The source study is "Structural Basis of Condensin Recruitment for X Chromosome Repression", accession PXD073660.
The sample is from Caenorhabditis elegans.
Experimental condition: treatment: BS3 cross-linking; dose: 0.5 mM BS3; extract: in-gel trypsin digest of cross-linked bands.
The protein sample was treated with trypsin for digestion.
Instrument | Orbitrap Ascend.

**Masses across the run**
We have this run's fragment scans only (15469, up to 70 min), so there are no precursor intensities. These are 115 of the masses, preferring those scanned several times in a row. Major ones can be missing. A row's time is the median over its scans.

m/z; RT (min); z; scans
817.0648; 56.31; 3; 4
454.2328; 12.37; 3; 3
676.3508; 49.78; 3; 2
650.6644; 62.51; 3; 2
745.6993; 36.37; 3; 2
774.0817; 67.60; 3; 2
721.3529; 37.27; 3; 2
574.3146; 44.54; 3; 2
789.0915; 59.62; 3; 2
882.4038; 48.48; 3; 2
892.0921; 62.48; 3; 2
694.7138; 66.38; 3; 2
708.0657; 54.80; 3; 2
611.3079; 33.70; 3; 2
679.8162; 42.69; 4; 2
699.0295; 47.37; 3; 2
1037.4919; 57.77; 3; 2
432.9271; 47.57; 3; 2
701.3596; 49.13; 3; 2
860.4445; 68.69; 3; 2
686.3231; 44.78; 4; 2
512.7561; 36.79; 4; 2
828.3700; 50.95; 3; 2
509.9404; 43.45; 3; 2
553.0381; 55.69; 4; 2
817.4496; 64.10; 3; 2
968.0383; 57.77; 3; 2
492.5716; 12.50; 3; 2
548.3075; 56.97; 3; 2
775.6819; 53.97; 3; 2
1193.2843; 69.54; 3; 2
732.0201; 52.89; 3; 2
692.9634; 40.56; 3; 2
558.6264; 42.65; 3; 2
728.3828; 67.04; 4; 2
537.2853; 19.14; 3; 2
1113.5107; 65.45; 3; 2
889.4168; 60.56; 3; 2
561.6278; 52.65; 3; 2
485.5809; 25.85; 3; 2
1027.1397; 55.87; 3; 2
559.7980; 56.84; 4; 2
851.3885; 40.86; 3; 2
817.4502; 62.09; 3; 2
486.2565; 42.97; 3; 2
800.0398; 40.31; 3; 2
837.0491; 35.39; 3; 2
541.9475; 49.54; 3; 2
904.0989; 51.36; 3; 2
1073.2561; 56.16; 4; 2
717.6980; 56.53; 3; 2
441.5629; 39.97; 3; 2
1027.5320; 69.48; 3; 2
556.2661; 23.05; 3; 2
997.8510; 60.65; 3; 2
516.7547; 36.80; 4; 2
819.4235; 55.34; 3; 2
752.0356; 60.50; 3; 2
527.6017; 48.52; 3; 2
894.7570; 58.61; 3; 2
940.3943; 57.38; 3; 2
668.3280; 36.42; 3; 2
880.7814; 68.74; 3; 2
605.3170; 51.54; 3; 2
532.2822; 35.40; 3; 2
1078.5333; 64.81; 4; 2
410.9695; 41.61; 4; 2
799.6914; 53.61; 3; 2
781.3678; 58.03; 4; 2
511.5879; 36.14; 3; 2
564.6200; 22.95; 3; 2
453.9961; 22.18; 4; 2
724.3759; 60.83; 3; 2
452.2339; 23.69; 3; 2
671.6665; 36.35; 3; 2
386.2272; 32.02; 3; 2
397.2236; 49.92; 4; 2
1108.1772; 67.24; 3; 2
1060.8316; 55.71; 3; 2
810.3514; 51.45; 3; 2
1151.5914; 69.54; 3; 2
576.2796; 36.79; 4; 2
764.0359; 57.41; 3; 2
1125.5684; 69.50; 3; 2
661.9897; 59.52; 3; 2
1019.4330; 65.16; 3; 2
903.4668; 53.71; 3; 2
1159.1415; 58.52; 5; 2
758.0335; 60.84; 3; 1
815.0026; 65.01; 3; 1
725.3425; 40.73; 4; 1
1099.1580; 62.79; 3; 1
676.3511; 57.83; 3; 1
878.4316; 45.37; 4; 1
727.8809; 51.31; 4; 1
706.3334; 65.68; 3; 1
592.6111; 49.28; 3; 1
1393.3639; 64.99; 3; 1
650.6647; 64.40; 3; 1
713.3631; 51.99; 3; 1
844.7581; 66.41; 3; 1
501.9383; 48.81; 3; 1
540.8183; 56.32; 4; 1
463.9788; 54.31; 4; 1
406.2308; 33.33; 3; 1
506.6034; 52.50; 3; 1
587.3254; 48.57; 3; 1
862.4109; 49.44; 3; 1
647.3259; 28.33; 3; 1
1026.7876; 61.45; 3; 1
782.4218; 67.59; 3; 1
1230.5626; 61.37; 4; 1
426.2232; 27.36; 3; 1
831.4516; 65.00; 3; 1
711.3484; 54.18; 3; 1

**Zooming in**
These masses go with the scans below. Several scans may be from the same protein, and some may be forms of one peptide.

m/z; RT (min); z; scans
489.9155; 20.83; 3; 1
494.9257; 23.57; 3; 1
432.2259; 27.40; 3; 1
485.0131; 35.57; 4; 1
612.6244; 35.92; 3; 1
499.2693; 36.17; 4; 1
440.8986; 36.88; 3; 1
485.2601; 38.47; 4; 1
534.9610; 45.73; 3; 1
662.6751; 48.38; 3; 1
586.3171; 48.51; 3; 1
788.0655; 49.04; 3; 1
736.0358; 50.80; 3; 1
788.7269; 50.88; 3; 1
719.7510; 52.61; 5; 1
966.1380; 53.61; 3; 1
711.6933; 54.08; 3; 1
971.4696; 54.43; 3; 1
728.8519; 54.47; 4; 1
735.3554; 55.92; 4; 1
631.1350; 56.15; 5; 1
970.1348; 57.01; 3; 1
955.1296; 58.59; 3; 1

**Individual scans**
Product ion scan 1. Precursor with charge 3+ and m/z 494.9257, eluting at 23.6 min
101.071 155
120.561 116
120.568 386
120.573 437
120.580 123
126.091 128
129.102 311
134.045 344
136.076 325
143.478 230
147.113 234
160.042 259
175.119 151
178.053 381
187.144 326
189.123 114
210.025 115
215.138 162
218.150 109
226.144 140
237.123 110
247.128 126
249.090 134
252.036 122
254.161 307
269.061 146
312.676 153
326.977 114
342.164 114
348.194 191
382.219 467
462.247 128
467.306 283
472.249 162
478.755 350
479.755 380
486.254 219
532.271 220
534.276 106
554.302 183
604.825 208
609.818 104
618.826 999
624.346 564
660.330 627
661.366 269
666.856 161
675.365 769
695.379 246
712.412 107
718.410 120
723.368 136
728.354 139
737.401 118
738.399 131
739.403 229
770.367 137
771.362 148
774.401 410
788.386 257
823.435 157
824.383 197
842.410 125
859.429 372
Peptide: RPQIEAQQRELD
How sure: 0.99
Marked peaks:
101.071 155 immonium Q
120.561 116 ?
120.568 386 ?
120.573 437 ?
120.580 123 ?
126.091 128 ?
129.102 311 ?
134.045 344 y(1)
136.076 325 ?
143.478 230 ?
147.113 234 ?
160.042 259 ?
175.119 151 ?
178.053 381 ?
187.144 326 ?
189.123 114 ?
210.025 115 ?
215.138 162 ?
218.150 109 ?
226.144 140 ?
237.123 110 ?
247.128 126 y(2)
249.090 134 ?
252.036 122 ?
254.161 307 b(2)
269.061 146 ?
312.676 153 b(5)++
326.977 114 ?
342.164 114 ?
348.194 191 b(6)++
382.219 467 b(3)
462.247 128 ?
467.306 283 ?
472.249 162 ?
478.755 350 ?
479.755 380 ?
486.254 219 ?
532.271 220 y(4)
534.276 106 ?
554.302 183 b(9)++
604.825 208 ?
609.818 104 b(10)-H2O++
618.826 999 b(10)++
624.346 564 b(5)
660.330 627 y(5)
661.366 269 ?
666.856 161 b(11)-NH3++
675.365 769 b(11)++
695.379 246 b(6)
712.412 107 ?
718.410 120 ?
723.368 136 ?
728.354 139 ?
737.401 118 ?
738.399 131 ?
739.403 229 ?
770.367 137 ?
771.362 148 y(6)-NH3
774.401 410 ?
788.386 257 y(6)
823.435 157 b(7)
824.383 197 ?
842.410 125 ?
859.429 372 y(7)

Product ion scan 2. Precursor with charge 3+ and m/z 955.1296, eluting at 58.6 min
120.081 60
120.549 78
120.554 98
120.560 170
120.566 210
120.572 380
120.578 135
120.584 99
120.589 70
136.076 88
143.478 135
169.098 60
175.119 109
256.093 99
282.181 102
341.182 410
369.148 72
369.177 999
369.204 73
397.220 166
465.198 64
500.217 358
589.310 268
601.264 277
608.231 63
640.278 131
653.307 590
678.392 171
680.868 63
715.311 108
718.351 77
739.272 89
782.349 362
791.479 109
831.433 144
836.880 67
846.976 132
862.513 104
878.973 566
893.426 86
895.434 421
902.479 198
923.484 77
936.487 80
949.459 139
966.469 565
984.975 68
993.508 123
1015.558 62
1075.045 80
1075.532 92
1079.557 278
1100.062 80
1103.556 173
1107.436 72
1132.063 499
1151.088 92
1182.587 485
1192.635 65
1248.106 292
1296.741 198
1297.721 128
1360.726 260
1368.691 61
Peptide: TN[-17.0265]GIMTGGYNDPGNKPALIALEPM[+15.9949]YAR
How sure: 0.70
Marked peaks:
120.081 60 ?
120.549 78 ?
120.554 98 ?
120.560 170 ?
120.566 210 ?
120.572 380 ?
120.578 135 ?
120.584 99 ?
120.589 70 ?
136.076 88 immonium Y
143.478 135 ?
169.098 60 PA internal
175.119 109 y(1)
256.093 99 b(3)
282.181 102 PAL internal
341.182 410 a(4)
369.148 72 ?
369.177 999 b(4)
369.204 73 ?
397.220 166 PGNK internal
465.198 64 ?
500.217 358 b(5)
589.310 268 y(5)-CH4SO
601.264 277 b(6)
608.231 63 ?
640.278 131 b(7)-H2O
653.307 590 y(5)
678.392 171 ?
680.868 63 y(12)++
715.311 108 b(8)
718.351 77 y(6)-CH4SO
739.272 89 ?
782.349 362 y(6)
791.479 109 ?
831.433 144 y(7)-CH4SO
836.880 67 ?
846.976 132 y(16)-CH4SO++
862.513 104 ?
878.973 566 y(16)++
893.426 86 ?
895.434 421 y(7)
902.479 198 ?
923.484 77 ?
936.487 80 y(17)++
949.459 139 b(19)++
966.469 565 y(8)
984.975 68 b(20)++
993.508 123 y(18)++
1015.558 62 y(9)-CH4SO
1075.045 80 y(19)++
1075.532 92 ?
1079.557 278 y(9)
1100.062 80 y(21)-CH4SO++
1103.556 173 y(20)++
1107.436 72 b(11)
1132.063 499 y(21)++
1151.088 92 ?
1182.587 485 y(22)++
1192.635 65 y(10)
1248.106 292 y(23)++
1296.741 198 ?
1297.721 128 ?
1360.726 260 y(12)
1368.691 61 ?

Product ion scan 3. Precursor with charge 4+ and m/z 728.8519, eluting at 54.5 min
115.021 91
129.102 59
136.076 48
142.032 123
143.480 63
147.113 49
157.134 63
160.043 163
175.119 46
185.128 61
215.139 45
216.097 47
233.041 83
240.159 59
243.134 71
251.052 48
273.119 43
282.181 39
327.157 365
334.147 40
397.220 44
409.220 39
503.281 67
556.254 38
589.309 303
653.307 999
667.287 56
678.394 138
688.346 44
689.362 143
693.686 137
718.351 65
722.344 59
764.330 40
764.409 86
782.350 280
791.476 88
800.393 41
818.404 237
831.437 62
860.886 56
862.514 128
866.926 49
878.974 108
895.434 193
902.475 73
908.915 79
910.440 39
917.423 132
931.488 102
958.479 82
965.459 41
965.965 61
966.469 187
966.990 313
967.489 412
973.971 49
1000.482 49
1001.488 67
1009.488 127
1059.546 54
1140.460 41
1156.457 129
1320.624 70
Peptide: TNGIM[+31.9898]TGGYNDPGNKPALIALEPM[+15.9949]YAR
How sure: 0.80
Marked peaks:
115.021 91 ?
129.102 59 ?
136.076 48 immonium Y
142.032 123 ?
143.480 63 ?
147.113 49 ?
157.134 63 AL-CO internal
160.043 163 ?
175.119 46 y(1)
185.128 61 AL internal
215.139 45 LE-CO internal
216.097 47 b(2)
233.041 83 ?
240.159 59 ?
243.134 71 LE internal
251.052 48 ?
273.119 43 b(3)
282.181 39 PAL internal
327.157 365 y(5)++
334.147 40 ?
397.220 44 PGNK internal
409.220 39 y(3)
503.281 67 ?
556.254 38 y(4)
589.309 303 y(5)-CH4SO
653.307 999 y(5)
667.287 56 ?
678.394 138 ?
688.346 44 ?
689.362 143 ?
693.686 137 ?
718.351 65 y(6)-CH4SO
722.344 59 ?
764.330 40 b(8)
764.409 86 ?
782.350 280 y(6)
791.476 88 ?
800.393 41 ?
818.404 237 ?
831.437 62 y(7)-CH4SO
860.886 56 b(17)++
862.514 128 ?
866.926 49 ?
878.974 108 y(16)++
895.434 193 y(7)
902.475 73 y(8)-CH4SO
908.915 79 b(18)-NH3++
910.440 39 ?
917.423 132 b(18)++
931.488 102 ?
958.479 82 ?
965.459 41 b(19)-NH3++
965.965 61 b(19)-NH3++ M+1
966.469 187 y(8)
966.990 313 ?
967.489 412 ?
973.971 49 b(19)++
1000.482 49 b(20)-H2O++
1001.488 67 ?
1009.488 127 b(20)++
1059.546 54 ?
1140.460 41 ?
1156.457 129 b(11)
1320.624 70 ?

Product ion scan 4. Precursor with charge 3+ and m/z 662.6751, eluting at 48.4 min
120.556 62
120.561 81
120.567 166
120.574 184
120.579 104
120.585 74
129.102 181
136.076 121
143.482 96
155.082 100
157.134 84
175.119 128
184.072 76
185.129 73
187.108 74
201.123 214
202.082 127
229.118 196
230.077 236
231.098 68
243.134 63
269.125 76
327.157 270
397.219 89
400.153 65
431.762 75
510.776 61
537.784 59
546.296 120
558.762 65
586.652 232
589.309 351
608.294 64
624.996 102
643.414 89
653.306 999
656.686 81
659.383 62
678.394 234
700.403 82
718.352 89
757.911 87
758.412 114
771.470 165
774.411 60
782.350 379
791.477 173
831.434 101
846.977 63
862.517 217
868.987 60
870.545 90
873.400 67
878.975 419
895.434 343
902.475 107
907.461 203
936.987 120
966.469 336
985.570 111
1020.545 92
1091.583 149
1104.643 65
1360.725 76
Peptide: NDPGNKPALIALEPM[+15.9949]YAR
How sure: 0.90
Marked peaks:
120.556 62 ?
120.561 81 ?
120.567 166 ?
120.574 184 ?
120.579 104 ?
120.585 74 ?
129.102 181 ?
136.076 121 immonium Y
143.482 96 ?
155.082 100 PG internal
157.134 84 AL-CO internal
175.119 128 y(1)
184.072 76 ?
185.129 73 AL internal
187.108 74 ?
201.123 214 ?
202.082 127 a(2)
229.118 196 ?
230.077 236 b(2)
231.098 68 ?
243.134 63 LE internal
269.125 76 PGN internal
327.157 270 y(5)++
397.219 89 PGNK internal
400.153 65 ?
431.762 75 ?
510.776 61 b(10)++
537.784 59 b(11)-NH3++
546.296 120 b(11)++
558.762 65 ?
586.652 232 ?
589.309 351 y(5)-CH4SO
608.294 64 ?
624.996 102 ?
643.414 89 ?
653.306 999 y(5)
656.686 81 ?
659.383 62 ?
678.394 234 ?
700.403 82 ?
718.352 89 y(6)-CH4SO
757.911 87 ?
758.412 114 ?
771.470 165 ?
774.411 60 ?
782.350 379 y(6)
791.477 173 ?
831.434 101 y(7)-CH4SO
846.977 63 y(16)-CH4SO++
862.517 217 ?
868.987 60 ?
870.545 90 ?
873.400 67 ?
878.975 419 y(16)++
895.434 343 y(7)
902.475 107 y(8)-CH4SO
907.461 203 b(9)
936.987 120 ?
966.469 336 y(8)
985.570 111 ?
1020.545 92 b(10)
1091.583 149 b(11)
1104.643 65 ?
1360.725 76 y(12)

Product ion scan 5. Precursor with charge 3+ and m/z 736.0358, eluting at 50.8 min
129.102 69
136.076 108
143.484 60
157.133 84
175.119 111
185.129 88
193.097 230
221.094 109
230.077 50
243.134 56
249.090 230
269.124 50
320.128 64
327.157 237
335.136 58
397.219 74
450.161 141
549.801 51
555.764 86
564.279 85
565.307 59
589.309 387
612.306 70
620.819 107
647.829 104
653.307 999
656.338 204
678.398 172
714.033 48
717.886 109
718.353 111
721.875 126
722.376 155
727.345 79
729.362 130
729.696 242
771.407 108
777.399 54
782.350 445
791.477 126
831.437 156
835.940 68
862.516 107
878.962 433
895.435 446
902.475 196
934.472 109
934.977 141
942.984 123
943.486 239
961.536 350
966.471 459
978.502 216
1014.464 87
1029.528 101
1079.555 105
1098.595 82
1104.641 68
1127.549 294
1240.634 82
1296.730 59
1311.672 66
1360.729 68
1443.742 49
Relative to scan 4, this peptide measures about 220.08 Da heavier. Recurring here: that scan's y(1), y(5), y(5)++, y(6), y(7), y(8) and y(12). Shifted by that mass, divided by the ion's charge: that scan's b(2) to 450.161 (b(4) here), b(9) to 1127.549 (b(11) here), b(10) to 1240.634 (b(12) here), b(10)++ to 620.819 (b(12)++ here), b(11) to 1311.672 (b(13) here).
Peptide: GYNDPGNKPALIALEPM[+15.9949]YAR
How sure: 0.99
Marked peaks:
129.102 69 ?
136.076 108 immonium Y
143.484 60 ?
157.133 84 AL-CO internal
175.119 111 y(1)
185.129 88 AL internal
193.097 230 a(2)
221.094 109 b(2)
230.077 50 ND internal
243.134 56 LE internal
249.090 230 ?
269.124 50 PGN internal
320.128 64 ?
327.157 237 y(5)++
335.136 58 b(3)
397.219 74 PGNK internal
450.161 141 b(4)
549.801 51 ?
555.764 86 b(11)-NH3++
564.279 85 b(11)++
565.307 59 PGNKPA internal
589.309 387 y(5)-CH4SO
612.306 70 b(12)-NH3++
620.819 107 b(12)++
647.829 104 b(13)-NH3++
653.307 999 y(5)
656.338 204 b(13)++
678.398 172 ?
714.033 48 ?
717.886 109 ?
718.353 111 y(6)-CH4SO
721.875 126 ?
722.376 155 ?
727.345 79 ?
729.362 130 ?
729.696 242 ?
771.407 108 ?
777.399 54 b(15)++
782.350 445 y(6)
791.477 126 ?
831.437 156 y(7)-CH4SO
835.940 68 ?
862.516 107 ?
878.962 433 ?
895.435 446 y(7)
902.475 196 y(8)-CH4SO
934.472 109 ?
934.977 141 ?
942.984 123 ?
943.486 239 ?
961.536 350 ?
966.471 459 y(8)
978.502 216 ?
1014.464 87 b(10)
1029.528 101 ?
1079.555 105 y(9)
1098.595 82 ?
1104.641 68 ?
1127.549 294 b(11)
1240.634 82 b(12)
1296.730 59 y(12)-CH4SO
1311.672 66 b(13)
1360.729 68 y(12)
1443.742 49 ?

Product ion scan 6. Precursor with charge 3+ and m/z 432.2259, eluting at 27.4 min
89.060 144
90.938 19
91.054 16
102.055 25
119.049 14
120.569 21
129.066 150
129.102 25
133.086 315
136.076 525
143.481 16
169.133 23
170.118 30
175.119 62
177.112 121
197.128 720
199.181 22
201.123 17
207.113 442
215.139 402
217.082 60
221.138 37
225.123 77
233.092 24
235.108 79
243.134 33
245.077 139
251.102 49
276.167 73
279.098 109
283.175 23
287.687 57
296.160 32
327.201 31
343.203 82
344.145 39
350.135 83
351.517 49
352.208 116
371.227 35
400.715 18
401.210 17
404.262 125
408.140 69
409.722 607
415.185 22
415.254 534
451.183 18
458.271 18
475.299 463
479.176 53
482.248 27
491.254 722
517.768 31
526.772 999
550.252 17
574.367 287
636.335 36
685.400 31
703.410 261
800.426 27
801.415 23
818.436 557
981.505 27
Peptide: EIAYDEVAKTR
How sure: 0.99
Marked peaks:
89.060 144 ?
90.938 19 ?
91.054 16 ?
102.055 25 a(1)
119.049 14 ?
120.569 21 ?
129.066 150 ?
129.102 25 ?
133.086 315 ?
136.076 525 immonium Y
143.481 16 ?
169.133 23 ?
170.118 30 ?
175.119 62 y(1)
177.112 121 ?
197.128 720 ?
199.181 22 ?
201.123 17 ?
207.113 442 AY-CO internal
215.139 402 a(2)
217.082 60 DE-CO internal
221.138 37 ?
225.123 77 b(2)-H2O
233.092 24 ?
235.108 79 AY internal
243.134 33 b(2)
245.077 139 DE internal
251.102 49 YD-CO internal
276.167 73 y(2)
279.098 109 YD internal
283.175 23 ?
287.687 57 y(5)++
296.160 32 b(3)-H2O
327.201 31 ?
343.203 82 y(6)-H2O++
344.145 39 DEV internal
350.135 83 AYD internal
351.517 49 y(9)+++
352.208 116 y(6)++
371.227 35 ?
400.715 18 y(7)-H2O++
401.210 17 y(7)-NH3++
404.262 125 y(3)
408.140 69 YDE internal
409.722 607 y(7)++
415.185 22 DEVA internal
415.254 534 ?
451.183 18 ?
458.271 18 y(4)-NH3
475.299 463 y(4)
479.176 53 AYDE internal
482.248 27 y(8)-H2O++
491.254 722 y(8)++
517.768 31 y(9)-H2O++
526.772 999 y(9)++
550.252 17 ?
574.367 287 y(5)
636.335 36 ?
685.400 31 y(6)-H2O
703.410 261 y(6)
800.426 27 y(7)-H2O
801.415 23 y(7)-NH3
818.436 557 y(7)
981.505 27 y(8)

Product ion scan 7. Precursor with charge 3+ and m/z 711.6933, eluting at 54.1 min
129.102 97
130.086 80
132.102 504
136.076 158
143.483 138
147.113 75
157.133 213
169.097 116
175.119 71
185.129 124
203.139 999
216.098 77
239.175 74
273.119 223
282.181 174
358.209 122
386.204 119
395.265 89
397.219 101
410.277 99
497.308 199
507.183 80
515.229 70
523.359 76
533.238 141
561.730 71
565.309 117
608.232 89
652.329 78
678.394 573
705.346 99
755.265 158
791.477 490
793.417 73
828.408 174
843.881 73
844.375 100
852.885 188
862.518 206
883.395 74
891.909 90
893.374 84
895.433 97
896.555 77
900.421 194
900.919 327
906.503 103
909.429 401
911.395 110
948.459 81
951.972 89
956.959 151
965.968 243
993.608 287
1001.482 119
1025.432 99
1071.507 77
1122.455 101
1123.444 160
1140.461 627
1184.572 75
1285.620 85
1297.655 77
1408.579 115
Peptide: TNGIM[+15.9949]TGGYNDPGNKPALIAL
How sure: 0.99
Marked peaks:
129.102 97 ?
130.086 80 ?
132.102 504 y(1)
136.076 158 immonium Y
143.483 138 ?
147.113 75 ?
157.133 213 ?
169.097 116 PA internal
175.119 71 ?
185.129 124 y(2)-H2O
203.139 999 y(2)
216.098 77 b(2)
239.175 74 ?
273.119 223 b(3)
282.181 174 PAL internal
358.209 122 a(4)
386.204 119 b(4)
395.265 89 PALI internal
397.219 101 PGNK internal
410.277 99 KPAL internal
497.308 199 y(10)++
507.183 80 ?
515.229 70 b(5)-H2O
523.359 76 ?
533.238 141 b(5)
561.730 71 ?
565.309 117 PGNKPA internal
608.232 89 ?
652.329 78 ?
678.394 573 ?
705.346 99 ?
755.265 158 ?
791.477 490 ?
793.417 73 ?
828.408 174 ?
843.881 73 b(17)-H2O++
844.375 100 b(17)-NH3++
852.885 188 b(17)++
862.518 206 ?
883.395 74 a(9)
891.909 90 ?
893.374 84 b(9)-H2O
895.433 97 ?
896.555 77 y(9)
900.421 194 b(18)-H2O++
900.919 327 b(18)-NH3++
906.503 103 ?
909.429 401 b(18)++
911.395 110 b(9)
948.459 81 ?
951.972 89 ?
956.959 151 b(19)-H2O++
965.968 243 b(19)++
993.608 287 y(10)
1001.482 119 b(20)++
1025.432 99 b(10)
1071.507 77 ?
1122.455 101 b(11)-H2O
1123.444 160 b(11)-NH3
1140.461 627 b(11)
1184.572 75 ?
1285.620 85 ?
1297.655 77 ?
1408.579 115 b(14)

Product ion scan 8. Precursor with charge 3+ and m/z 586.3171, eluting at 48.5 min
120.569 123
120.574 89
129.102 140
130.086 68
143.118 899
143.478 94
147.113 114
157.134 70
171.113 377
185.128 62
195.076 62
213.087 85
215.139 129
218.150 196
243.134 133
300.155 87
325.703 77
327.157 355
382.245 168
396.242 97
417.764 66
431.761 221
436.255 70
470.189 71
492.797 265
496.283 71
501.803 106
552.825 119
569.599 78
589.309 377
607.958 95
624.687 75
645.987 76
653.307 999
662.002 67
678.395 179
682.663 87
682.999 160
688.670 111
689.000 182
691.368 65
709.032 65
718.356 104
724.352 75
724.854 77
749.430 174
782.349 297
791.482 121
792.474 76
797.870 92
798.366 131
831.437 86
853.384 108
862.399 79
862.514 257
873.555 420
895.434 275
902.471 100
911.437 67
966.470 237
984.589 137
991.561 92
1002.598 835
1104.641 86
Relative to scan 4, this peptide measures about 229.07 Da lighter. Shared peaks include that scan's y(5), y(5)++, y(6), y(7) and y(8). Moved by the same mass, divided by the ion's charge: that scan's b(9) to 678.395 (b(7) here), b(10) to 791.482 (b(8) here), b(10)++ to 396.242 (b(8)++ here), b(11) to 862.514 (b(9) here), b(11)++ to 431.761 (b(9)++ here).
Peptide: PGNKPALIALEPM[+15.9949]YAR
How sure: 0.85
Marked peaks:
120.569 123 ?
120.574 89 ?
129.102 140 ?
130.086 68 ?
143.118 899 ?
143.478 94 ?
147.113 114 ?
157.134 70 ?
171.113 377 ?
185.128 62 ?
195.076 62 ?
213.087 85 ?
215.139 129 ?
218.150 196 ?
243.134 133 ?
300.155 87 ?
325.703 77 ?
327.157 355 y(5)++
382.245 168 ?
396.242 97 b(8)++
417.764 66 ?
431.761 221 b(9)++
436.255 70 ?
470.189 71 ?
492.797 265 ?
496.283 71 ?
501.803 106 ?
552.825 119 b(11)++
569.599 78 ?
589.309 377 y(5)-CH4SO
607.958 95 ?
624.687 75 ?
645.987 76 ?
653.307 999 y(5)
662.002 67 ?
678.395 179 b(7)
682.663 87 ?
682.999 160 ?
688.670 111 ?
689.000 182 ?
691.368 65 ?
709.032 65 ?
718.356 104 y(6)-CH4SO
724.352 75 ?
724.854 77 ?
749.430 174 ?
782.349 297 y(6)
791.482 121 b(8)
792.474 76 ?
797.870 92 ?
798.366 131 ?
831.437 86 y(7)-CH4SO
853.384 108 ?
862.399 79 ?
862.514 257 b(9)
873.555 420 ?
895.434 275 y(7)
902.471 100 y(8)-CH4SO
911.437 67 ?
966.470 237 y(8)
984.589 137 ?
991.561 92 ?
1002.598 835 ?
1104.641 86 b(11)

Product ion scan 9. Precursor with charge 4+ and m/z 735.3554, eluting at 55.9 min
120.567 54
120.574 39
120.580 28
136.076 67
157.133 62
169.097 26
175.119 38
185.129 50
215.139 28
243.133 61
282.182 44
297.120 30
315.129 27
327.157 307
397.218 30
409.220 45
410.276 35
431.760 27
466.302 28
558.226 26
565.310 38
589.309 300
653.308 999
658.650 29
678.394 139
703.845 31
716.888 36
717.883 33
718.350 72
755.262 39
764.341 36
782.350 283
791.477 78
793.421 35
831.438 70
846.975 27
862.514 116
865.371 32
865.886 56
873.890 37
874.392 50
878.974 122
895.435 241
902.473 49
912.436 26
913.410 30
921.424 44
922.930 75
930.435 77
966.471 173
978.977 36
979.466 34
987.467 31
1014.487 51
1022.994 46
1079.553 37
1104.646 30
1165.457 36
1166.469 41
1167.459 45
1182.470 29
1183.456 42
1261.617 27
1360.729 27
Peptide: no peptide assigned

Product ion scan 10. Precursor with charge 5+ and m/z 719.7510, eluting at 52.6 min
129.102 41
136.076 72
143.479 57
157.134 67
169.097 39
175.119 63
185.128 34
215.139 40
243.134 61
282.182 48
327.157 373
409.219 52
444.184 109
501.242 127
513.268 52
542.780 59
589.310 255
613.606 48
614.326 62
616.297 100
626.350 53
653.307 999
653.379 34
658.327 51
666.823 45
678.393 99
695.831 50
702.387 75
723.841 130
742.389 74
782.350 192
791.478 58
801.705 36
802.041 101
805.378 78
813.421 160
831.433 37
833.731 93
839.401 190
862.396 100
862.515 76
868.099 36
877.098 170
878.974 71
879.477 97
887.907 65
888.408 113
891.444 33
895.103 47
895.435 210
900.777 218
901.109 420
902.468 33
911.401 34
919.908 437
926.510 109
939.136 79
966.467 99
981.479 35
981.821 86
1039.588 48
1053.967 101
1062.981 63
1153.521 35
Compared with scan 5, this peptide measures about 1388.63 Da heavier. Shared peaks include that scan's y(1), y(5), y(5)++, y(6), y(7) and y(8).
Peptide: RGDDVRTNGIM[+15.9949]TGGYNDPGNKPALIALEPM[+15.9949]YAR
How sure: 0.99
Marked peaks:
129.102 41 ?
136.076 72 immonium Y
143.479 57 ?
157.134 67 AL-CO internal
169.097 39 PA internal
175.119 63 y(1)
185.128 34 AL internal
215.139 40 LE-CO internal
243.134 61 LE internal
282.182 48 PAL internal
327.157 373 y(5)++
409.219 52 y(3)
444.184 109 b(4)
501.242 127 ?
513.268 52 ?
542.780 59 b(10)++
589.310 255 y(5)-CH4SO
613.606 48 b(17)+++
614.326 62 ?
616.297 100 b(11)++
626.350 53 ?
653.307 999 y(5)
653.379 34 ?
658.327 51 ?
666.823 45 b(12)++
678.393 99 ?
695.831 50 ?
702.387 75 ?
723.841 130 b(14)++
742.389 74 ?
782.350 192 y(6)
791.478 58 ?
801.705 36 b(23)+++
802.041 101 b(23)+++ M+1
805.378 78 b(15)++
813.421 160 ?
831.433 37 y(7)-CH4SO
833.731 93 ?
839.401 190 b(24)+++
862.396 100 b(16)++
862.515 76 ?
868.099 36 ?
877.098 170 b(25)+++
878.974 71 y(16)++
879.477 97 y(16)++ M+1
887.907 65 ?
888.408 113 ?
891.444 33 ?
895.103 47 ?
895.435 210 y(7)
900.777 218 b(26)+++
901.109 420 b(26)+++ M+1
902.468 33 y(8)-CH4SO
911.401 34 b(17)-NH3++
919.908 437 b(17)++
926.510 109 ?
939.136 79 ?
966.467 99 y(8)
981.479 35 b(28)+++
981.821 86 b(28)+++ M+1
1039.588 48 ?
1053.967 101 b(20)++
1062.981 63 ?
1153.521 35 ?

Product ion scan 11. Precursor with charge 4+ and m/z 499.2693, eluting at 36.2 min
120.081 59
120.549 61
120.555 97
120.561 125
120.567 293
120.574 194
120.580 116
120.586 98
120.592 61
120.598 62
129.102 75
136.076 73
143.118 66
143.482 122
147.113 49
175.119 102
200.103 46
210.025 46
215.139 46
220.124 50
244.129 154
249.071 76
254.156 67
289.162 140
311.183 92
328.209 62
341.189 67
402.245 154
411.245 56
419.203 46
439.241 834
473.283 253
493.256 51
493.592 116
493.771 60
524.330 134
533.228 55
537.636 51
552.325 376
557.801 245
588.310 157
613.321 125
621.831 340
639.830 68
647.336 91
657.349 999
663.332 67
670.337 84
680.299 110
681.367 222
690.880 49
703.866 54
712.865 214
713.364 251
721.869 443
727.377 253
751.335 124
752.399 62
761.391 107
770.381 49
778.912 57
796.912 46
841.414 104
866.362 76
Peptide: [+57.0215]-RPQIEAQQRELDALNR
How sure: 0.65
Marked peaks:
120.081 59 ?
120.549 61 ?
120.555 97 ?
120.561 125 ?
120.567 293 ?
120.574 194 ?
120.580 116 ?
120.586 98 ?
120.592 61 ?
120.598 62 ?
129.102 75 ?
136.076 73 ?
143.118 66 ?
143.482 122 ?
147.113 49 ?
175.119 102 y(1)
200.103 46 AQ internal
210.025 46 ?
215.139 46 ?
220.124 50 b(3)++
244.129 154 ?
249.071 76 ?
254.156 67 ?
289.162 140 y(2)
311.183 92 b(2)
328.209 62 ?
341.189 67 b(5)++
402.245 154 y(3)
411.245 56 a(3)
419.203 46 ?
439.241 834 b(3)
473.283 253 y(4)
493.256 51 ?
493.592 116 ?
493.771 60 y(8)++
524.330 134 a(4)
533.228 55 ?
537.636 51 ?
552.325 376 b(4)
557.801 245 y(9)++
588.310 157 y(5)
613.321 125 y(10)-NH3++
621.831 340 y(10)++
639.830 68 ?
647.336 91 b(10)++
657.349 999 y(11)++
663.332 67 ?
670.337 84 ?
680.299 110 ?
681.367 222 b(5)
690.880 49 ?
703.866 54 ?
712.865 214 y(12)-H2O++
713.364 251 y(12)-NH3++
721.869 443 y(12)++
727.377 253 ?
751.335 124 ?
752.399 62 b(6)
761.391 107 b(12)++
770.381 49 ?
778.912 57 ?
796.912 46 b(13)++
841.414 104 ?
866.362 76 ?

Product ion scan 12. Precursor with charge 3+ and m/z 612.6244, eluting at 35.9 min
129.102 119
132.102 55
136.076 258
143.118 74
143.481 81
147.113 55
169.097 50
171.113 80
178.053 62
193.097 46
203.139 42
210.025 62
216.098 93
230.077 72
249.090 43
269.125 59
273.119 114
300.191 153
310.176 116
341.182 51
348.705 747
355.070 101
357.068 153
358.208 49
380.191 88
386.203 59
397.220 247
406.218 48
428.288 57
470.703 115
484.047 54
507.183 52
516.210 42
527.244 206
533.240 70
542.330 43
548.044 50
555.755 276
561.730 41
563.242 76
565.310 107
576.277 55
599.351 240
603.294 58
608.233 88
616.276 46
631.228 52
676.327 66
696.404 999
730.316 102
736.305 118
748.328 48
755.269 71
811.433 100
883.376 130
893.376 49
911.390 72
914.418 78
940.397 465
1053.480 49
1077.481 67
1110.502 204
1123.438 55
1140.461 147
Against scan 7, the neutral mass is about 297.21 Da lighter. The peaks in common include scan 7's b(2), b(3), b(4), b(5), b(9), b(11), y(1) and y(2). Shifted by that mass, divided by the ion's charge: scan 7's y(9) to 599.351 (y(6) here), y(10) to 696.404 (y(7) here), y(10)++ to 348.705 (y(7)++ here).
Peptide: TNGIM[+15.9949]TGGYNDPGNKPAL
How sure: 0.99
Marked peaks:
129.102 119 ?
132.102 55 y(1)
136.076 258 immonium Y
143.118 74 GI-CO internal
143.481 81 ?
147.113 55 ?
169.097 50 PA internal
171.113 80 GI internal
178.053 62 ?
193.097 46 ?
203.139 42 y(2)
210.025 62 ?
216.098 93 b(2)
230.077 72 ND internal
249.090 43 M[+15.9949]T internal
269.125 59 PGN internal
273.119 114 b(3)
300.191 153 y(3)
310.176 116 ?
341.182 51 ?
348.705 747 y(7)++
355.070 101 ?
357.068 153 ?
358.208 49 a(4)
380.191 88 ?
386.203 59 b(4)
397.220 247 PGNK internal
406.218 48 y(8)++
428.288 57 y(4)
470.703 115 ?
484.047 54 ?
507.183 52 ?
516.210 42 b(5)-NH3
527.244 206 ?
533.240 70 b(5)
542.330 43 y(5)
548.044 50 ?
555.755 276 ?
561.730 41 ?
563.242 76 ?
565.310 107 PGNKPA internal
576.277 55 ?
599.351 240 y(6)
603.294 58 ?
608.233 88 ?
616.276 46 b(6)-H2O
631.228 52 ?
676.327 66 ?
696.404 999 y(7)
730.316 102 b(8)-H2O
736.305 118 ?
748.328 48 b(8)
755.269 71 ?
811.433 100 y(8)
883.376 130 ?
893.376 49 b(9)-H2O
911.390 72 b(9)
914.418 78 ?
940.397 465 ?
1053.480 49 ?
1077.481 67 ?
1110.502 204 ?
1123.438 55 b(11)-NH3
1140.461 147 b(11)

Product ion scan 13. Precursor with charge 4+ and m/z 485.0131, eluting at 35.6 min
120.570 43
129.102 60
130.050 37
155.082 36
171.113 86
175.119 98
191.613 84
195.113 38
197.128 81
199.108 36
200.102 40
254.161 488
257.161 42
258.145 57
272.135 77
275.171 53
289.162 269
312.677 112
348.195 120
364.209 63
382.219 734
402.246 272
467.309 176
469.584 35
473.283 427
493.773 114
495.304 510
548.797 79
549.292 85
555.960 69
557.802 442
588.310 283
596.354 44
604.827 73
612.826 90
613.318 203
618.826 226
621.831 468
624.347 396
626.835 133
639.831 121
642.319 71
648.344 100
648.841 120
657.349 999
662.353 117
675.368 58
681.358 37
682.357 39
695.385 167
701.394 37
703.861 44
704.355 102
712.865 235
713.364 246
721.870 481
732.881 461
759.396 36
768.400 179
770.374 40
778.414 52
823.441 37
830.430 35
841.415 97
Relative to scan 1, the neutral mass is about 454.27 Da heavier. The peaks in common include scan 1's b(3), b(5), b(5)++, b(6), b(6)++, b(7), b(10)++ and b(11)++. Moved by the same mass: scan 1's y(1) to 588.310 (y(5) here), y(2) to 701.394 (y(6) here).
Peptide: RPQIEAQQRELDALNR
How sure: 0.99
Marked peaks:
120.570 43 ?
129.102 60 ?
130.050 37 ?
155.082 36 ?
171.113 86 ?
175.119 98 y(1)
191.613 84 b(3)++
195.113 38 ?
197.128 81 ?
199.108 36 ?
200.102 40 AQ internal
254.161 488 b(2)
257.161 42 ?
258.145 57 ?
272.135 77 y(2)-NH3
275.171 53 ?
289.162 269 y(2)
312.677 112 b(5)++
348.195 120 b(6)++
364.209 63 b(3)-H2O
382.219 734 b(3)
402.246 272 y(3)
467.309 176 a(4)
469.584 35 ?
473.283 427 y(4)
493.773 114 y(8)++
495.304 510 b(4)
548.797 79 y(9)-H2O++
549.292 85 y(9)-NH3++
555.960 69 ?
557.802 442 y(9)++
588.310 283 y(5)
596.354 44 a(5)
604.827 73 ?
612.826 90 y(10)-H2O++
613.318 203 y(10)-NH3++
618.826 226 b(10)++
621.831 468 y(10)++
624.347 396 b(5)
626.835 133 ?
639.831 121 ?
642.319 71 ?
648.344 100 y(11)-H2O++
648.841 120 y(11)-NH3++
657.349 999 y(11)++
662.353 117 ?
675.368 58 b(11)++
681.358 37 ?
682.357 39 ?
695.385 167 b(6)
701.394 37 y(6)
703.861 44 ?
704.355 102 ?
712.865 235 y(12)-H2O++
713.364 246 y(12)-NH3++
721.870 481 y(12)++
732.881 461 b(12)++
759.396 36 b(13)-H2O++
768.400 179 b(13)++
770.374 40 ?
778.414 52 y(13)++
823.441 37 b(7)
830.430 35 y(7)
841.415 97 ?

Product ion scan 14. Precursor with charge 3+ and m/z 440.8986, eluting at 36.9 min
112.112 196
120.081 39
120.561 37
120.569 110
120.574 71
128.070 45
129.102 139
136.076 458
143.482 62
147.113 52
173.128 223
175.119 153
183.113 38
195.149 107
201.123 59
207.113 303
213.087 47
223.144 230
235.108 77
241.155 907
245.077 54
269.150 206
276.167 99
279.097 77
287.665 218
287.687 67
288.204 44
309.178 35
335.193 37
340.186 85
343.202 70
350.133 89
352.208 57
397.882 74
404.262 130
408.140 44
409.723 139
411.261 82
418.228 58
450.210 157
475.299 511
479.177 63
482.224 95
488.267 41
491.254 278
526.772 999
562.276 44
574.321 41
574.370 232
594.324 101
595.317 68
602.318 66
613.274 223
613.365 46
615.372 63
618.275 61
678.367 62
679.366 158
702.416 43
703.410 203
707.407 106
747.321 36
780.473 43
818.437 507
Compared with scan 6, this peptide measures about 26.02 Da heavier. The peaks in common include scan 6's y(5), y(5)++, y(6), y(6)++, y(7), y(7)++, y(8)++ and y(9)++. Shifted by that mass: that scan's b(2) to 269.150.
Peptide: [+26.0157]-EIAYDEVAKTR
How sure: 0.90
Marked peaks:
112.112 196 ?
120.081 39 ?
120.561 37 ?
120.569 110 ?
120.574 71 ?
128.070 45 a(1)
129.102 139 ?
136.076 458 immonium Y
143.482 62 ?
147.113 52 ?
173.128 223 ?
175.119 153 y(1)
183.113 38 ?
195.149 107 ?
201.123 59 ?
207.113 303 AY-CO internal
213.087 47 ?
223.144 230 ?
235.108 77 AY internal
241.155 907 a(2)
245.077 54 DE internal
269.150 206 b(2)
276.167 99 y(2)
279.097 77 YD internal
287.665 218 ?
287.687 67 y(5)++
288.204 44 ?
309.178 35 ?
335.193 37 ?
340.186 85 b(3)
343.202 70 y(6)-H2O++
350.133 89 AYD internal
352.208 57 y(6)++
397.882 74 ?
404.262 130 y(3)
408.140 44 YDE internal
409.723 139 y(7)++
411.261 82 ?
418.228 58 ?
450.210 157 ?
475.299 511 y(4)
479.177 63 AYDE internal
482.224 95 ?
488.267 41 ?
491.254 278 y(8)++
526.772 999 y(9)++
562.276 44 ?
574.321 41 ?
574.370 232 y(5)
594.324 101 ?
595.317 68 ?
602.318 66 ?
613.274 223 ?
613.365 46 ?
615.372 63 ?
618.275 61 b(5)
678.367 62 ?
679.366 158 ?
702.416 43 ?
703.410 203 y(6)
707.407 106 ?
747.321 36 b(6)
780.473 43 ?
818.437 507 y(7)

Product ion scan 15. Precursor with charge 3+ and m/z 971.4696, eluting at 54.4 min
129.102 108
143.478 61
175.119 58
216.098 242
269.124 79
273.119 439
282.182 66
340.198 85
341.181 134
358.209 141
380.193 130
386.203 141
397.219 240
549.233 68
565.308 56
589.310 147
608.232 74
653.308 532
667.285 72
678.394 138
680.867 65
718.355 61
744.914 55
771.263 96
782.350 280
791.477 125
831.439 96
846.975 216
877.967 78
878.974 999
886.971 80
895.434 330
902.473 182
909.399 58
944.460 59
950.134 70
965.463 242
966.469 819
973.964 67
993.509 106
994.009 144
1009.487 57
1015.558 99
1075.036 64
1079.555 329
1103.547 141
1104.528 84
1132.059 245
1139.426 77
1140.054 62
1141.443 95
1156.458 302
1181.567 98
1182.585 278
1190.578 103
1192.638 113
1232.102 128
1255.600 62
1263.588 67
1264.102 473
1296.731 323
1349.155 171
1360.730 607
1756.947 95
Compared with scan 10, the neutral mass is about 682.33 Da lighter. Shared peaks include scan 10's y(1), y(5), y(6), y(7), y(8) and y(16)++.
Peptide: TNGIM[+31.9898]TGGYNDPGNKPALIALEPM[+15.9949]YAR
How sure: 0.90
Marked peaks:
129.102 108 ?
143.478 61 ?
175.119 58 y(1)
216.098 242 b(2)
269.124 79 PGN internal
273.119 439 b(3)
282.182 66 PAL internal
340.198 85 NKP internal
341.181 134 ?
358.209 141 a(4)
380.193 130 ?
386.203 141 b(4)
397.219 240 PGNK internal
549.233 68 b(5)
565.308 56 PGNKPA internal
589.310 147 y(5)-CH4SO
608.232 74 ?
653.308 532 y(5)
667.285 72 ?
678.394 138 ?
680.867 65 y(12)++
718.355 61 y(6)-CH4SO
744.914 55 y(13)++
771.263 96 ?
782.350 280 y(6)
791.477 125 ?
831.439 96 y(7)-CH4SO
846.975 216 y(16)-CH4SO++
877.967 78 ?
878.974 999 y(16)++
886.971 80 ?
895.434 330 y(7)
902.473 182 y(8)-CH4SO
909.399 58 ?
944.460 59 ?
950.134 70 precursor-CH4SO+++
965.463 242 precursor-H2O+++
966.469 819 y(8)
973.964 67 b(19)++
993.509 106 y(18)++
994.009 144 y(18)++ M+1
1009.487 57 b(20)++
1015.558 99 y(9)-CH4SO
1075.036 64 y(19)++
1079.555 329 y(9)
1103.547 141 y(20)++
1104.528 84 ?
1132.059 245 y(21)++
1139.426 77 b(11)-NH3
1140.054 62 ?
1141.443 95 ?
1156.458 302 b(11)
1181.567 98 ?
1182.585 278 y(22)++
1190.578 103 ?
1192.638 113 y(10)
1232.102 128 y(23)-CH4SO++
1255.600 62 ?
1263.588 67 ?
1264.102 473 y(23)++
1296.731 323 y(12)-CH4SO
1349.155 171 y(25)++
1360.730 607 y(12)
1756.947 95 y(16)

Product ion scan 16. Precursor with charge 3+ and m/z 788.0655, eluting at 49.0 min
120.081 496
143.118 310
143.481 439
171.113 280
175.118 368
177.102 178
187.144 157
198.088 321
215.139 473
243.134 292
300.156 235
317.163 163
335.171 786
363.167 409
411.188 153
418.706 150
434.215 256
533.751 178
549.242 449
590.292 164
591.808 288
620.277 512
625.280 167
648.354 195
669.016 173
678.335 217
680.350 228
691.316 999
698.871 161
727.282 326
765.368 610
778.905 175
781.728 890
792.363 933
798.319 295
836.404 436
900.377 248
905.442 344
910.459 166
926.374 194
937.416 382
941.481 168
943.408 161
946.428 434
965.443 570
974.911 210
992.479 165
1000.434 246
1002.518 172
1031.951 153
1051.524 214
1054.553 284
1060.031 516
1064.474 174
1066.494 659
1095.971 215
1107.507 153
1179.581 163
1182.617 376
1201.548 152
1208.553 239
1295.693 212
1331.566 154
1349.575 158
Peptide: ELDALNRELQLTEASSQKC[+57.0215]R as its M+1 isotope
How sure: 0.99
Marked peaks:
120.081 496 ?
143.118 310 ?
143.481 439 ?
171.113 280 ?
175.118 368 y(1)
177.102 178 ?
187.144 157 ?
198.088 321 ?
215.139 473 a(2)
243.134 292 b(2)
300.156 235 LDA internal
317.163 163 ?
335.171 786 ?
363.167 409 ?
411.188 153 b(4)-H2O
418.706 150 y(7)++
434.215 256 ?
533.751 178 y(9)++
549.242 449 ?
590.292 164 y(10)++
591.808 288 b(10)++
620.277 512 ?
625.280 167 ?
648.354 195 b(11)++
669.016 173 ?
678.335 217 y(5)
680.350 228 ?
691.316 999 ?
698.871 161 b(12)++
727.282 326 ?
765.368 610 y(6)
778.905 175 ?
781.728 890 precursor-H2O+++
792.363 933 ?
798.319 295 ?
836.404 436 y(7)
900.377 248 ?
905.442 344 ?
910.459 166 y(15)++
926.374 194 ?
937.416 382 ?
941.481 168 ?
943.408 161 ?
946.428 434 ?
965.443 570 y(8)
974.911 210 ?
992.479 165 ?
1000.434 246 ?
1002.518 172 y(17)++
1031.951 153 ?
1051.524 214 y(18)-NH3++
1054.553 284 b(9)
1060.031 516 y(18)++
1064.474 174 ?
1066.494 659 y(9)
1095.971 215 ?
1107.507 153 ?
1179.581 163 y(10)
1182.617 376 b(10)
1201.548 152 ?
1208.553 239 ?
1295.693 212 b(11)
1331.566 154 ?
1349.575 158 ?

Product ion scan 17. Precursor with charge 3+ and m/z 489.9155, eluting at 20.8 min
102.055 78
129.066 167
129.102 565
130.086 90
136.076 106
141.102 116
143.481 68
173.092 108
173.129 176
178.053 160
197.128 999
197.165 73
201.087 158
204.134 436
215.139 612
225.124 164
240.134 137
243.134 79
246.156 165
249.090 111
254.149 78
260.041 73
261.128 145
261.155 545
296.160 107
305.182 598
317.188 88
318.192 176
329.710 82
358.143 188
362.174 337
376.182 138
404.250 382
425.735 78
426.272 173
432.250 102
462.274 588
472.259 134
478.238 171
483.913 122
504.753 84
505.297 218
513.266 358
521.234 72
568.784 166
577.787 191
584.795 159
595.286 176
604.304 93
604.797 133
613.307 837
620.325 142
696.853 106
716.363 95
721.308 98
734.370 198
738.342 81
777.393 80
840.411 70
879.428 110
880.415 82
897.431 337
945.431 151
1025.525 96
Peptide: no reliable match

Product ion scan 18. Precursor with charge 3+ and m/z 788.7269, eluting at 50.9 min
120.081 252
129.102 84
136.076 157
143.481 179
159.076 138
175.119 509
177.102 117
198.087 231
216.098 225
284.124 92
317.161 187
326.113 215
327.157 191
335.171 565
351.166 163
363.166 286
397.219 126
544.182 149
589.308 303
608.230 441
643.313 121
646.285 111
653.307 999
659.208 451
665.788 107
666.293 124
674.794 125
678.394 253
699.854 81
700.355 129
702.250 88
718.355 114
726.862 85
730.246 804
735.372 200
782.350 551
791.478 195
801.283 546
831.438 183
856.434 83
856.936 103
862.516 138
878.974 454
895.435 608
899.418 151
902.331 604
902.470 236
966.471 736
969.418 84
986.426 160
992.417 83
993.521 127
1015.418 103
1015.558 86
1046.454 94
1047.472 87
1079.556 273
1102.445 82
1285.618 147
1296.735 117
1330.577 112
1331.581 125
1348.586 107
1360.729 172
Relative to scan 5, the neutral mass is about 158.07 Da heavier. The peaks in common include that scan's y(1), y(5), y(5)++, y(6), y(7), y(8), y(9) and y(12). Moved by the same mass, divided by the ion's charge: that scan's b(4) to 608.230 (b(6) here), b(11) to 1285.618 (b(13) here), b(11)++ to 643.313 (b(13)++ here), b(12)++ to 699.854 (b(14)++ here), b(13)++ to 735.372 (b(15)++ here).
Peptide: TGGYNDPGNKPALIALEPM[+15.9949]YAR
How sure: 0.99
Marked peaks:
120.081 252 ?
129.102 84 ?
136.076 157 immonium Y
143.481 179 ?
159.076 138 b(2)
175.119 509 y(1)
177.102 117 ?
198.087 231 b(3)-H2O
216.098 225 b(3)
284.124 92 ?
317.161 187 ?
326.113 215 ?
327.157 191 y(5)++
335.171 565 ?
351.166 163 ?
363.166 286 ?
397.219 126 PGNK internal
544.182 149 ?
589.308 303 y(5)-CH4SO
608.230 441 b(6)
643.313 121 b(13)++
646.285 111 ?
653.307 999 y(5)
659.208 451 ?
665.788 107 ?
666.293 124 ?
674.794 125 ?
678.394 253 ?
699.854 81 b(14)++
700.355 129 b(14)++ M+1
702.250 88 ?
718.355 114 y(6)-CH4SO
726.862 85 b(15)-NH3++
730.246 804 ?
735.372 200 b(15)++
782.350 551 y(6)
791.478 195 ?
801.283 546 ?
831.438 183 y(7)-CH4SO
856.434 83 b(17)++
856.936 103 b(17)++ M+1
862.516 138 ?
878.974 454 y(16)++
895.435 608 y(7)
899.418 151 ?
902.331 604 ?
902.470 236 y(8)-CH4SO
966.471 736 y(8)
969.418 84 ?
986.426 160 b(10)-H2O
992.417 83 ?
993.521 127 ?
1015.418 103 ?
1015.558 86 y(9)-CH4SO
1046.454 94 ?
1047.472 87 ?
1079.556 273 y(9)
1102.445 82 ?
1285.618 147 b(13)
1296.735 117 y(12)-CH4SO
1330.577 112 ?
1331.581 125 ?
1348.586 107 ?
1360.729 172 y(12)

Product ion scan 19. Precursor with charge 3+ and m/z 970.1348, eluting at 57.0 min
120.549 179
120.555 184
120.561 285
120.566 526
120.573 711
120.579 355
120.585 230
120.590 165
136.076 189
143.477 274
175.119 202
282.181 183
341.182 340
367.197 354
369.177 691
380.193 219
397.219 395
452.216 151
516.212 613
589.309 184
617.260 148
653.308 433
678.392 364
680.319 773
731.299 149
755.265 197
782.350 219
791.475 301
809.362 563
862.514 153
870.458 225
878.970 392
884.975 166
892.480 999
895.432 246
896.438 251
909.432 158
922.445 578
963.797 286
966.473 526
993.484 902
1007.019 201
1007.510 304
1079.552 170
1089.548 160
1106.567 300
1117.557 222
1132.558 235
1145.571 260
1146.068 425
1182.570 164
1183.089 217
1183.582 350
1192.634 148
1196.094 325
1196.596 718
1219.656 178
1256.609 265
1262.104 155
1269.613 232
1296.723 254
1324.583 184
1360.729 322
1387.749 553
Peptide: not identified

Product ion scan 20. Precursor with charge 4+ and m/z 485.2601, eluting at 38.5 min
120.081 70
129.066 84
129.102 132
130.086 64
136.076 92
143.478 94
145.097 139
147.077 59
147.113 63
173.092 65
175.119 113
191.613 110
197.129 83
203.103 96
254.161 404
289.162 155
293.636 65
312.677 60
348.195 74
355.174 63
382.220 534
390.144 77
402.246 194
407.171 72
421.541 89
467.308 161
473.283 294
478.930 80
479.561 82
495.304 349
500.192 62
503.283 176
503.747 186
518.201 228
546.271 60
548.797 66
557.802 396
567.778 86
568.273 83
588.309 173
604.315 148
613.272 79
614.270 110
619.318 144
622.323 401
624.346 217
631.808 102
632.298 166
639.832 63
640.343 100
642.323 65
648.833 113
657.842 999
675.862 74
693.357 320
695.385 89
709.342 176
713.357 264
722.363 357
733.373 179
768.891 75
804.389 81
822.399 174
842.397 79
Compared with scan 13, the neutral mass is about 0.99 Da heavier. Shared peaks include scan 13's b(6), b(6)++, y(1), y(2), y(3), y(4), y(5) and y(9)++. Moved by the same mass, divided by the ion's charge: that scan's b(10)++ to 619.318, b(11)++ to 675.862, b(12)++ to 733.373, b(13)++ to 768.891, y(10)++ to 622.323.
Peptide: RPQIEAQ[+0.9840]QRELDALNR
How sure: 0.90
Also possible: RPQIEAQQ[+0.9840]RELDALNR, probability 0.05
Localization is not certain.
Marked peaks, taking the likeliest candidate:
120.081 70 ?
129.066 84 ?
129.102 132 ?
130.086 64 ?
136.076 92 ?
143.478 94 ?
145.097 139 ?
147.077 59 ?
147.113 63 ?
173.092 65 ?
175.119 113 y(1)
191.613 110 b(3)++
197.129 83 ?
203.103 96 ?
254.161 404 b(2)
289.162 155 y(2)
293.636 65 ?
312.677 60 b(5)++
348.195 74 b(6)++
355.174 63 ?
382.220 534 b(3)
390.144 77 ?
402.246 194 y(3)
407.171 72 ?
421.541 89 ?
467.308 161 a(4)
473.283 294 y(4)
478.930 80 ?
479.561 82 ?
495.304 349 b(4)
500.192 62 ?
503.283 176 ?
503.747 186 ?
518.201 228 ?
546.271 60 ?
548.797 66 y(9)-H2O++
557.802 396 y(9)++
567.778 86 ?
568.273 83 ?
588.309 173 y(5)
604.315 148 ?
613.272 79 ?
614.270 110 ?
619.318 144 b(10)++
622.323 401 y(10)++
624.346 217 b(5)
631.808 102 ?
632.298 166 ?
639.832 63 ?
640.343 100 ?
642.323 65 ?
648.833 113 y(11)-H2O++
657.842 999 y(11)++
675.862 74 b(11)++
693.357 320 ?
695.385 89 b(6)
709.342 176 ?
713.357 264 y(12)-H2O++
722.363 357 y(12)++
733.373 179 b(12)++
768.891 75 b(13)++
804.389 81 ?
822.399 174 ?
842.397 79 ?

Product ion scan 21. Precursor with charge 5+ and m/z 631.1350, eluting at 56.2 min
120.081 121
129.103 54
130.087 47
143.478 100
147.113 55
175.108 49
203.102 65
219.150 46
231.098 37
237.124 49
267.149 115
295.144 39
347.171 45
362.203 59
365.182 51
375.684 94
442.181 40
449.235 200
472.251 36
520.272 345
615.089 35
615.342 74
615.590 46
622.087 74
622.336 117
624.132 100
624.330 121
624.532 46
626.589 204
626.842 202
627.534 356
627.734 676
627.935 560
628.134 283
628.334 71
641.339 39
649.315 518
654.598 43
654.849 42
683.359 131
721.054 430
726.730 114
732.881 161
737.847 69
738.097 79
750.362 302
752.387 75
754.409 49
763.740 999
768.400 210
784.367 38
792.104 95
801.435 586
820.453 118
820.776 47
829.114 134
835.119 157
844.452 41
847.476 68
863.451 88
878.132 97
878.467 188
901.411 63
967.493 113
Peptide: RPQIEAQQRELDALNRELQLTEASSQK
How sure: 0.90
Marked peaks:
120.081 121 ?
129.103 54 y(1)-H2O
130.087 47 y(1)-NH3
143.478 100 ?
147.113 55 y(1)
175.108 49 ?
203.102 65 TE-CO internal
219.150 46 ?
231.098 37 TE internal
237.124 49 ?
267.149 115 ?
295.144 39 ?
347.171 45 ?
362.203 59 y(3)
365.182 51 ?
375.684 94 y(7)++
442.181 40 ?
449.235 200 y(4)
472.251 36 ?
520.272 345 y(5)
615.089 35 ?
615.342 74 ?
615.590 46 ?
622.087 74 ?
622.336 117 ?
624.132 100 ?
624.330 121 ?
624.532 46 ?
626.589 204 ?
626.842 202 ?
627.534 356 precursor-H2O^5
627.734 676 precursor-NH3^5
627.935 560 precursor-NH3^5 M+1
628.134 283 precursor-NH3^5 M+2
628.334 71 precursor-NH3^5 M+3
641.339 39 ?
649.315 518 y(6)
654.598 43 ?
654.849 42 ?
683.359 131 b(17)+++
721.054 430 b(18)+++
726.730 114 ?
732.881 161 b(12)++
737.847 69 ?
738.097 79 ?
750.362 302 y(7)
752.387 75 y(13)++
754.409 49 ?
763.740 999 b(19)+++
768.400 210 b(13)++
784.367 38 ?
792.104 95 ?
801.435 586 b(20)+++
820.453 118 ?
820.776 47 ?
829.114 134 ?
835.119 157 b(21)+++
844.452 41 y(15)++
847.476 68 ?
863.451 88 y(8)
878.132 97 b(22)+++
878.467 188 b(22)+++ M+1
901.411 63 ?
967.493 113 ?

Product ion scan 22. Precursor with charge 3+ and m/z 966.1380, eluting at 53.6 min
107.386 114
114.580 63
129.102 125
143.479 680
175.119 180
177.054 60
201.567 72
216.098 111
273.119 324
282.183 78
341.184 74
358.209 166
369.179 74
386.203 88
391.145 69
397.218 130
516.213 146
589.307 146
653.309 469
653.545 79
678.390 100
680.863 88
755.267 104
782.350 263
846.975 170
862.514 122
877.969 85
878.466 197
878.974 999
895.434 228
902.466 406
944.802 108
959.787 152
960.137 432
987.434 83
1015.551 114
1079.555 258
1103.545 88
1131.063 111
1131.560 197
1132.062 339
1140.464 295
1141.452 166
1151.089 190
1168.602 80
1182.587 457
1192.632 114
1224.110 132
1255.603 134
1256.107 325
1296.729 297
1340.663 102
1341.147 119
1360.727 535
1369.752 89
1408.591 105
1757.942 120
Against scan 15, this peptide measures about 15.99 Da lighter. Recurring here: scan 15's y(9), y(10), y(12), y(12)++, y(16)++, y(20)++, y(21)++ and y(22)++. Shifted by that mass, divided by the ion's charge: scan 15's b(11) to 1140.464, y(23)++ to 1256.107, y(25)++ to 1341.147.
Peptide: TNGIM[+15.9949]TGGYNDPGNKPALIALEPM[+15.9949]YAR
How sure: 0.99
Marked peaks:
107.386 114 ?
114.580 63 ?
129.102 125 ?
143.479 680 ?
175.119 180 y(1)
177.054 60 ?
201.567 72 ?
216.098 111 b(2)
273.119 324 b(3)
282.183 78 PAL internal
341.184 74 ?
358.209 166 a(4)
369.179 74 b(4)-NH3
386.203 88 b(4)
391.145 69 ?
397.218 130 PGNK internal
516.213 146 b(5)-NH3
589.307 146 y(5)-CH4SO
653.309 469 y(5)
653.545 79 ?
678.390 100 ?
680.863 88 y(12)++
755.267 104 ?
782.350 263 y(6)
846.975 170 y(16)-CH4SO++
862.514 122 ?
877.969 85 ?
878.466 197 ?
878.974 999 y(16)++
895.434 228 y(7)
902.466 406 ?
944.802 108 precursor-CH4SO+++
959.787 152 ?
960.137 432 precursor-H2O+++
987.434 83 ?
1015.551 114 y(9)-CH4SO
1079.555 258 y(9)
1103.545 88 y(20)++
1131.063 111 ?
1131.560 197 ?
1132.062 339 y(21)++
1140.464 295 b(11)
1141.452 166 ?
1151.089 190 ?
1168.602 80 ?
1182.587 457 y(22)++
1192.632 114 y(10)
1224.110 132 y(23)-CH4SO++
1255.603 134 ?
1256.107 325 y(23)++
1296.729 297 y(12)-CH4SO
1340.663 102 ?
1341.147 119 y(25)++
1360.727 535 y(12)
1369.752 89 ?
1408.591 105 b(14)
1757.942 120 ?

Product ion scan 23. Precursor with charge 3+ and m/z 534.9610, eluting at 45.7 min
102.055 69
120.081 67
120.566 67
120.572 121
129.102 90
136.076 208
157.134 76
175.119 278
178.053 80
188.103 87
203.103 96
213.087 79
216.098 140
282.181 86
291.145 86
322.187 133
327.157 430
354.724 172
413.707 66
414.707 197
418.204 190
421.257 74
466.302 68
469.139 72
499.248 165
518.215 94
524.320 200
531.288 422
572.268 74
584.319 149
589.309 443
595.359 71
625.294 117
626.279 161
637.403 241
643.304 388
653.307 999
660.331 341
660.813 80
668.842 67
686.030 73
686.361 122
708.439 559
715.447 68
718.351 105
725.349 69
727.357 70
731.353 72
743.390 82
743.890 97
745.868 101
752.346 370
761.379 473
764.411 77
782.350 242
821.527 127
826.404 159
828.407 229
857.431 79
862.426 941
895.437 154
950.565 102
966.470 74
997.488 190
Relative to scan 8, this peptide measures about 154.07 Da lighter. Shared peaks include scan 8's y(5), y(5)++, y(6), y(7) and y(8). Shifted by that mass, divided by the ion's charge: scan 8's b(7) to 524.320 (b(5) here), b(8) to 637.403 (b(6) here), b(9) to 708.439 (b(7) here), b(9)++ to 354.724 (b(7)++ here), b(11) to 950.565 (b(9) here).
Peptide: NKPALIALEPM[+15.9949]YAR
How sure: 0.90
Marked peaks:
102.055 69 immonium E
120.081 67 ?
120.566 67 ?
120.572 121 ?
129.102 90 ?
136.076 208 immonium Y
157.134 76 ?
175.119 278 y(1)
178.053 80 ?
188.103 87 ?
203.103 96 ?
213.087 79 ?
216.098 140 ?
282.181 86 PAL internal
291.145 86 ?
322.187 133 b(3)-H2O
327.157 430 y(5)++
354.724 172 b(7)++
413.707 66 ?
414.707 197 ?
418.204 190 ?
421.257 74 ?
466.302 68 PALIA internal
469.139 72 ?
499.248 165 ?
518.215 94 ?
524.320 200 b(5)
531.288 422 ?
572.268 74 ?
584.319 149 ?
589.309 443 y(5)-CH4SO
595.359 71 ?
625.294 117 ?
626.279 161 ?
637.403 241 b(6)
643.304 388 ?
653.307 999 y(5)
660.331 341 ?
660.813 80 ?
668.842 67 ?
686.030 73 ?
686.361 122 ?
708.439 559 b(7)
715.447 68 ?
718.351 105 y(6)-CH4SO
725.349 69 ?
727.357 70 ?
731.353 72 ?
743.390 82 ?
743.890 97 ?
745.868 101 ?
752.346 370 ?
761.379 473 ?
764.411 77 ?
782.350 242 y(6)
821.527 127 b(8)
826.404 159 ?
828.407 229 ?
857.431 79 ?
862.426 941 ?
895.437 154 y(7)
950.565 102 b(9)
966.470 74 y(8)
997.488 190 ?

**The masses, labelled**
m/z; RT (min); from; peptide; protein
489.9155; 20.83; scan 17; no label; -
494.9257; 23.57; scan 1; RPQIEAQQRELD; mix-1
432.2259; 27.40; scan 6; EIAYDEVAKTR; mix-1
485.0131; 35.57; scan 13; RPQIEAQQRELDALNR; mix-1
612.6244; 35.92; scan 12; TNGIM[+15.9949]TGGYNDPGNKPAL; mix-1
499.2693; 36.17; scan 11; [+57.0215]-RPQIEAQQRELDALNR (uncertain); mix-1, if the peptide is right
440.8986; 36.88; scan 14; [+26.0157]-EIAYDEVAKTR; mix-1
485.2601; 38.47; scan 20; RPQIEAQ[+0.9840]QRELDALNR (site uncertain); mix-1
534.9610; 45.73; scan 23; NKPALIALEPM[+15.9949]YAR; mix-1
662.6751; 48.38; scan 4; NDPGNKPALIALEPM[+15.9949]YAR; mix-1
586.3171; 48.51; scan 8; PGNKPALIALEPM[+15.9949]YAR; mix-1
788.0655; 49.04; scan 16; ELDALNRELQLTEASSQKC[+57.0215]R as its M+1 isotope; mix-1
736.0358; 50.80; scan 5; GYNDPGNKPALIALEPM[+15.9949]YAR; mix-1
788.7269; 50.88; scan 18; TGGYNDPGNKPALIALEPM[+15.9949]YAR; mix-1
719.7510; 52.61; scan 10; RGDDVRTNGIM[+15.9949]TGGYNDPGNKPALIALEPM[+15.9949]YAR; mix-1
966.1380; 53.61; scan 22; TNGIM[+15.9949]TGGYNDPGNKPALIALEPM[+15.9949]YAR; mix-1
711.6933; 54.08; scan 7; TNGIM[+15.9949]TGGYNDPGNKPALIAL; mix-1
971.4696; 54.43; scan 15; TNGIM[+31.9898]TGGYNDPGNKPALIALEPM[+15.9949]YAR; mix-1
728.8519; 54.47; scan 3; TNGIM[+31.9898]TGGYNDPGNKPALIALEPM[+15.9949]YAR (uncertain); mix-1, if the peptide is right
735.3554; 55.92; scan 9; no label; -
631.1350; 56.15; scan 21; RPQIEAQQRELDALNRELQLTEASSQK; mix-1
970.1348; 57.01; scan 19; no label; -
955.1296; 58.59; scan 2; TN[-17.0265]GIMTGGYNDPGNKPALIALEPM[+15.9949]YAR (uncertain); mix-1, if the peptide is right

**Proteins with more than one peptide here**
- Scans 1, 4, 5, 6, 7, 8, 10, 12, 13, 14, 15, 16, 18, 20, 21, 22 and 23: 14 peptides of Mitotic chromosome and X-chromosome-associated protein mix-1 (mix-1, Q09591). These scans cover residues 652-662 and 667-728 of its 1244 residues. Scans 2, 3 and 11 may belong here too.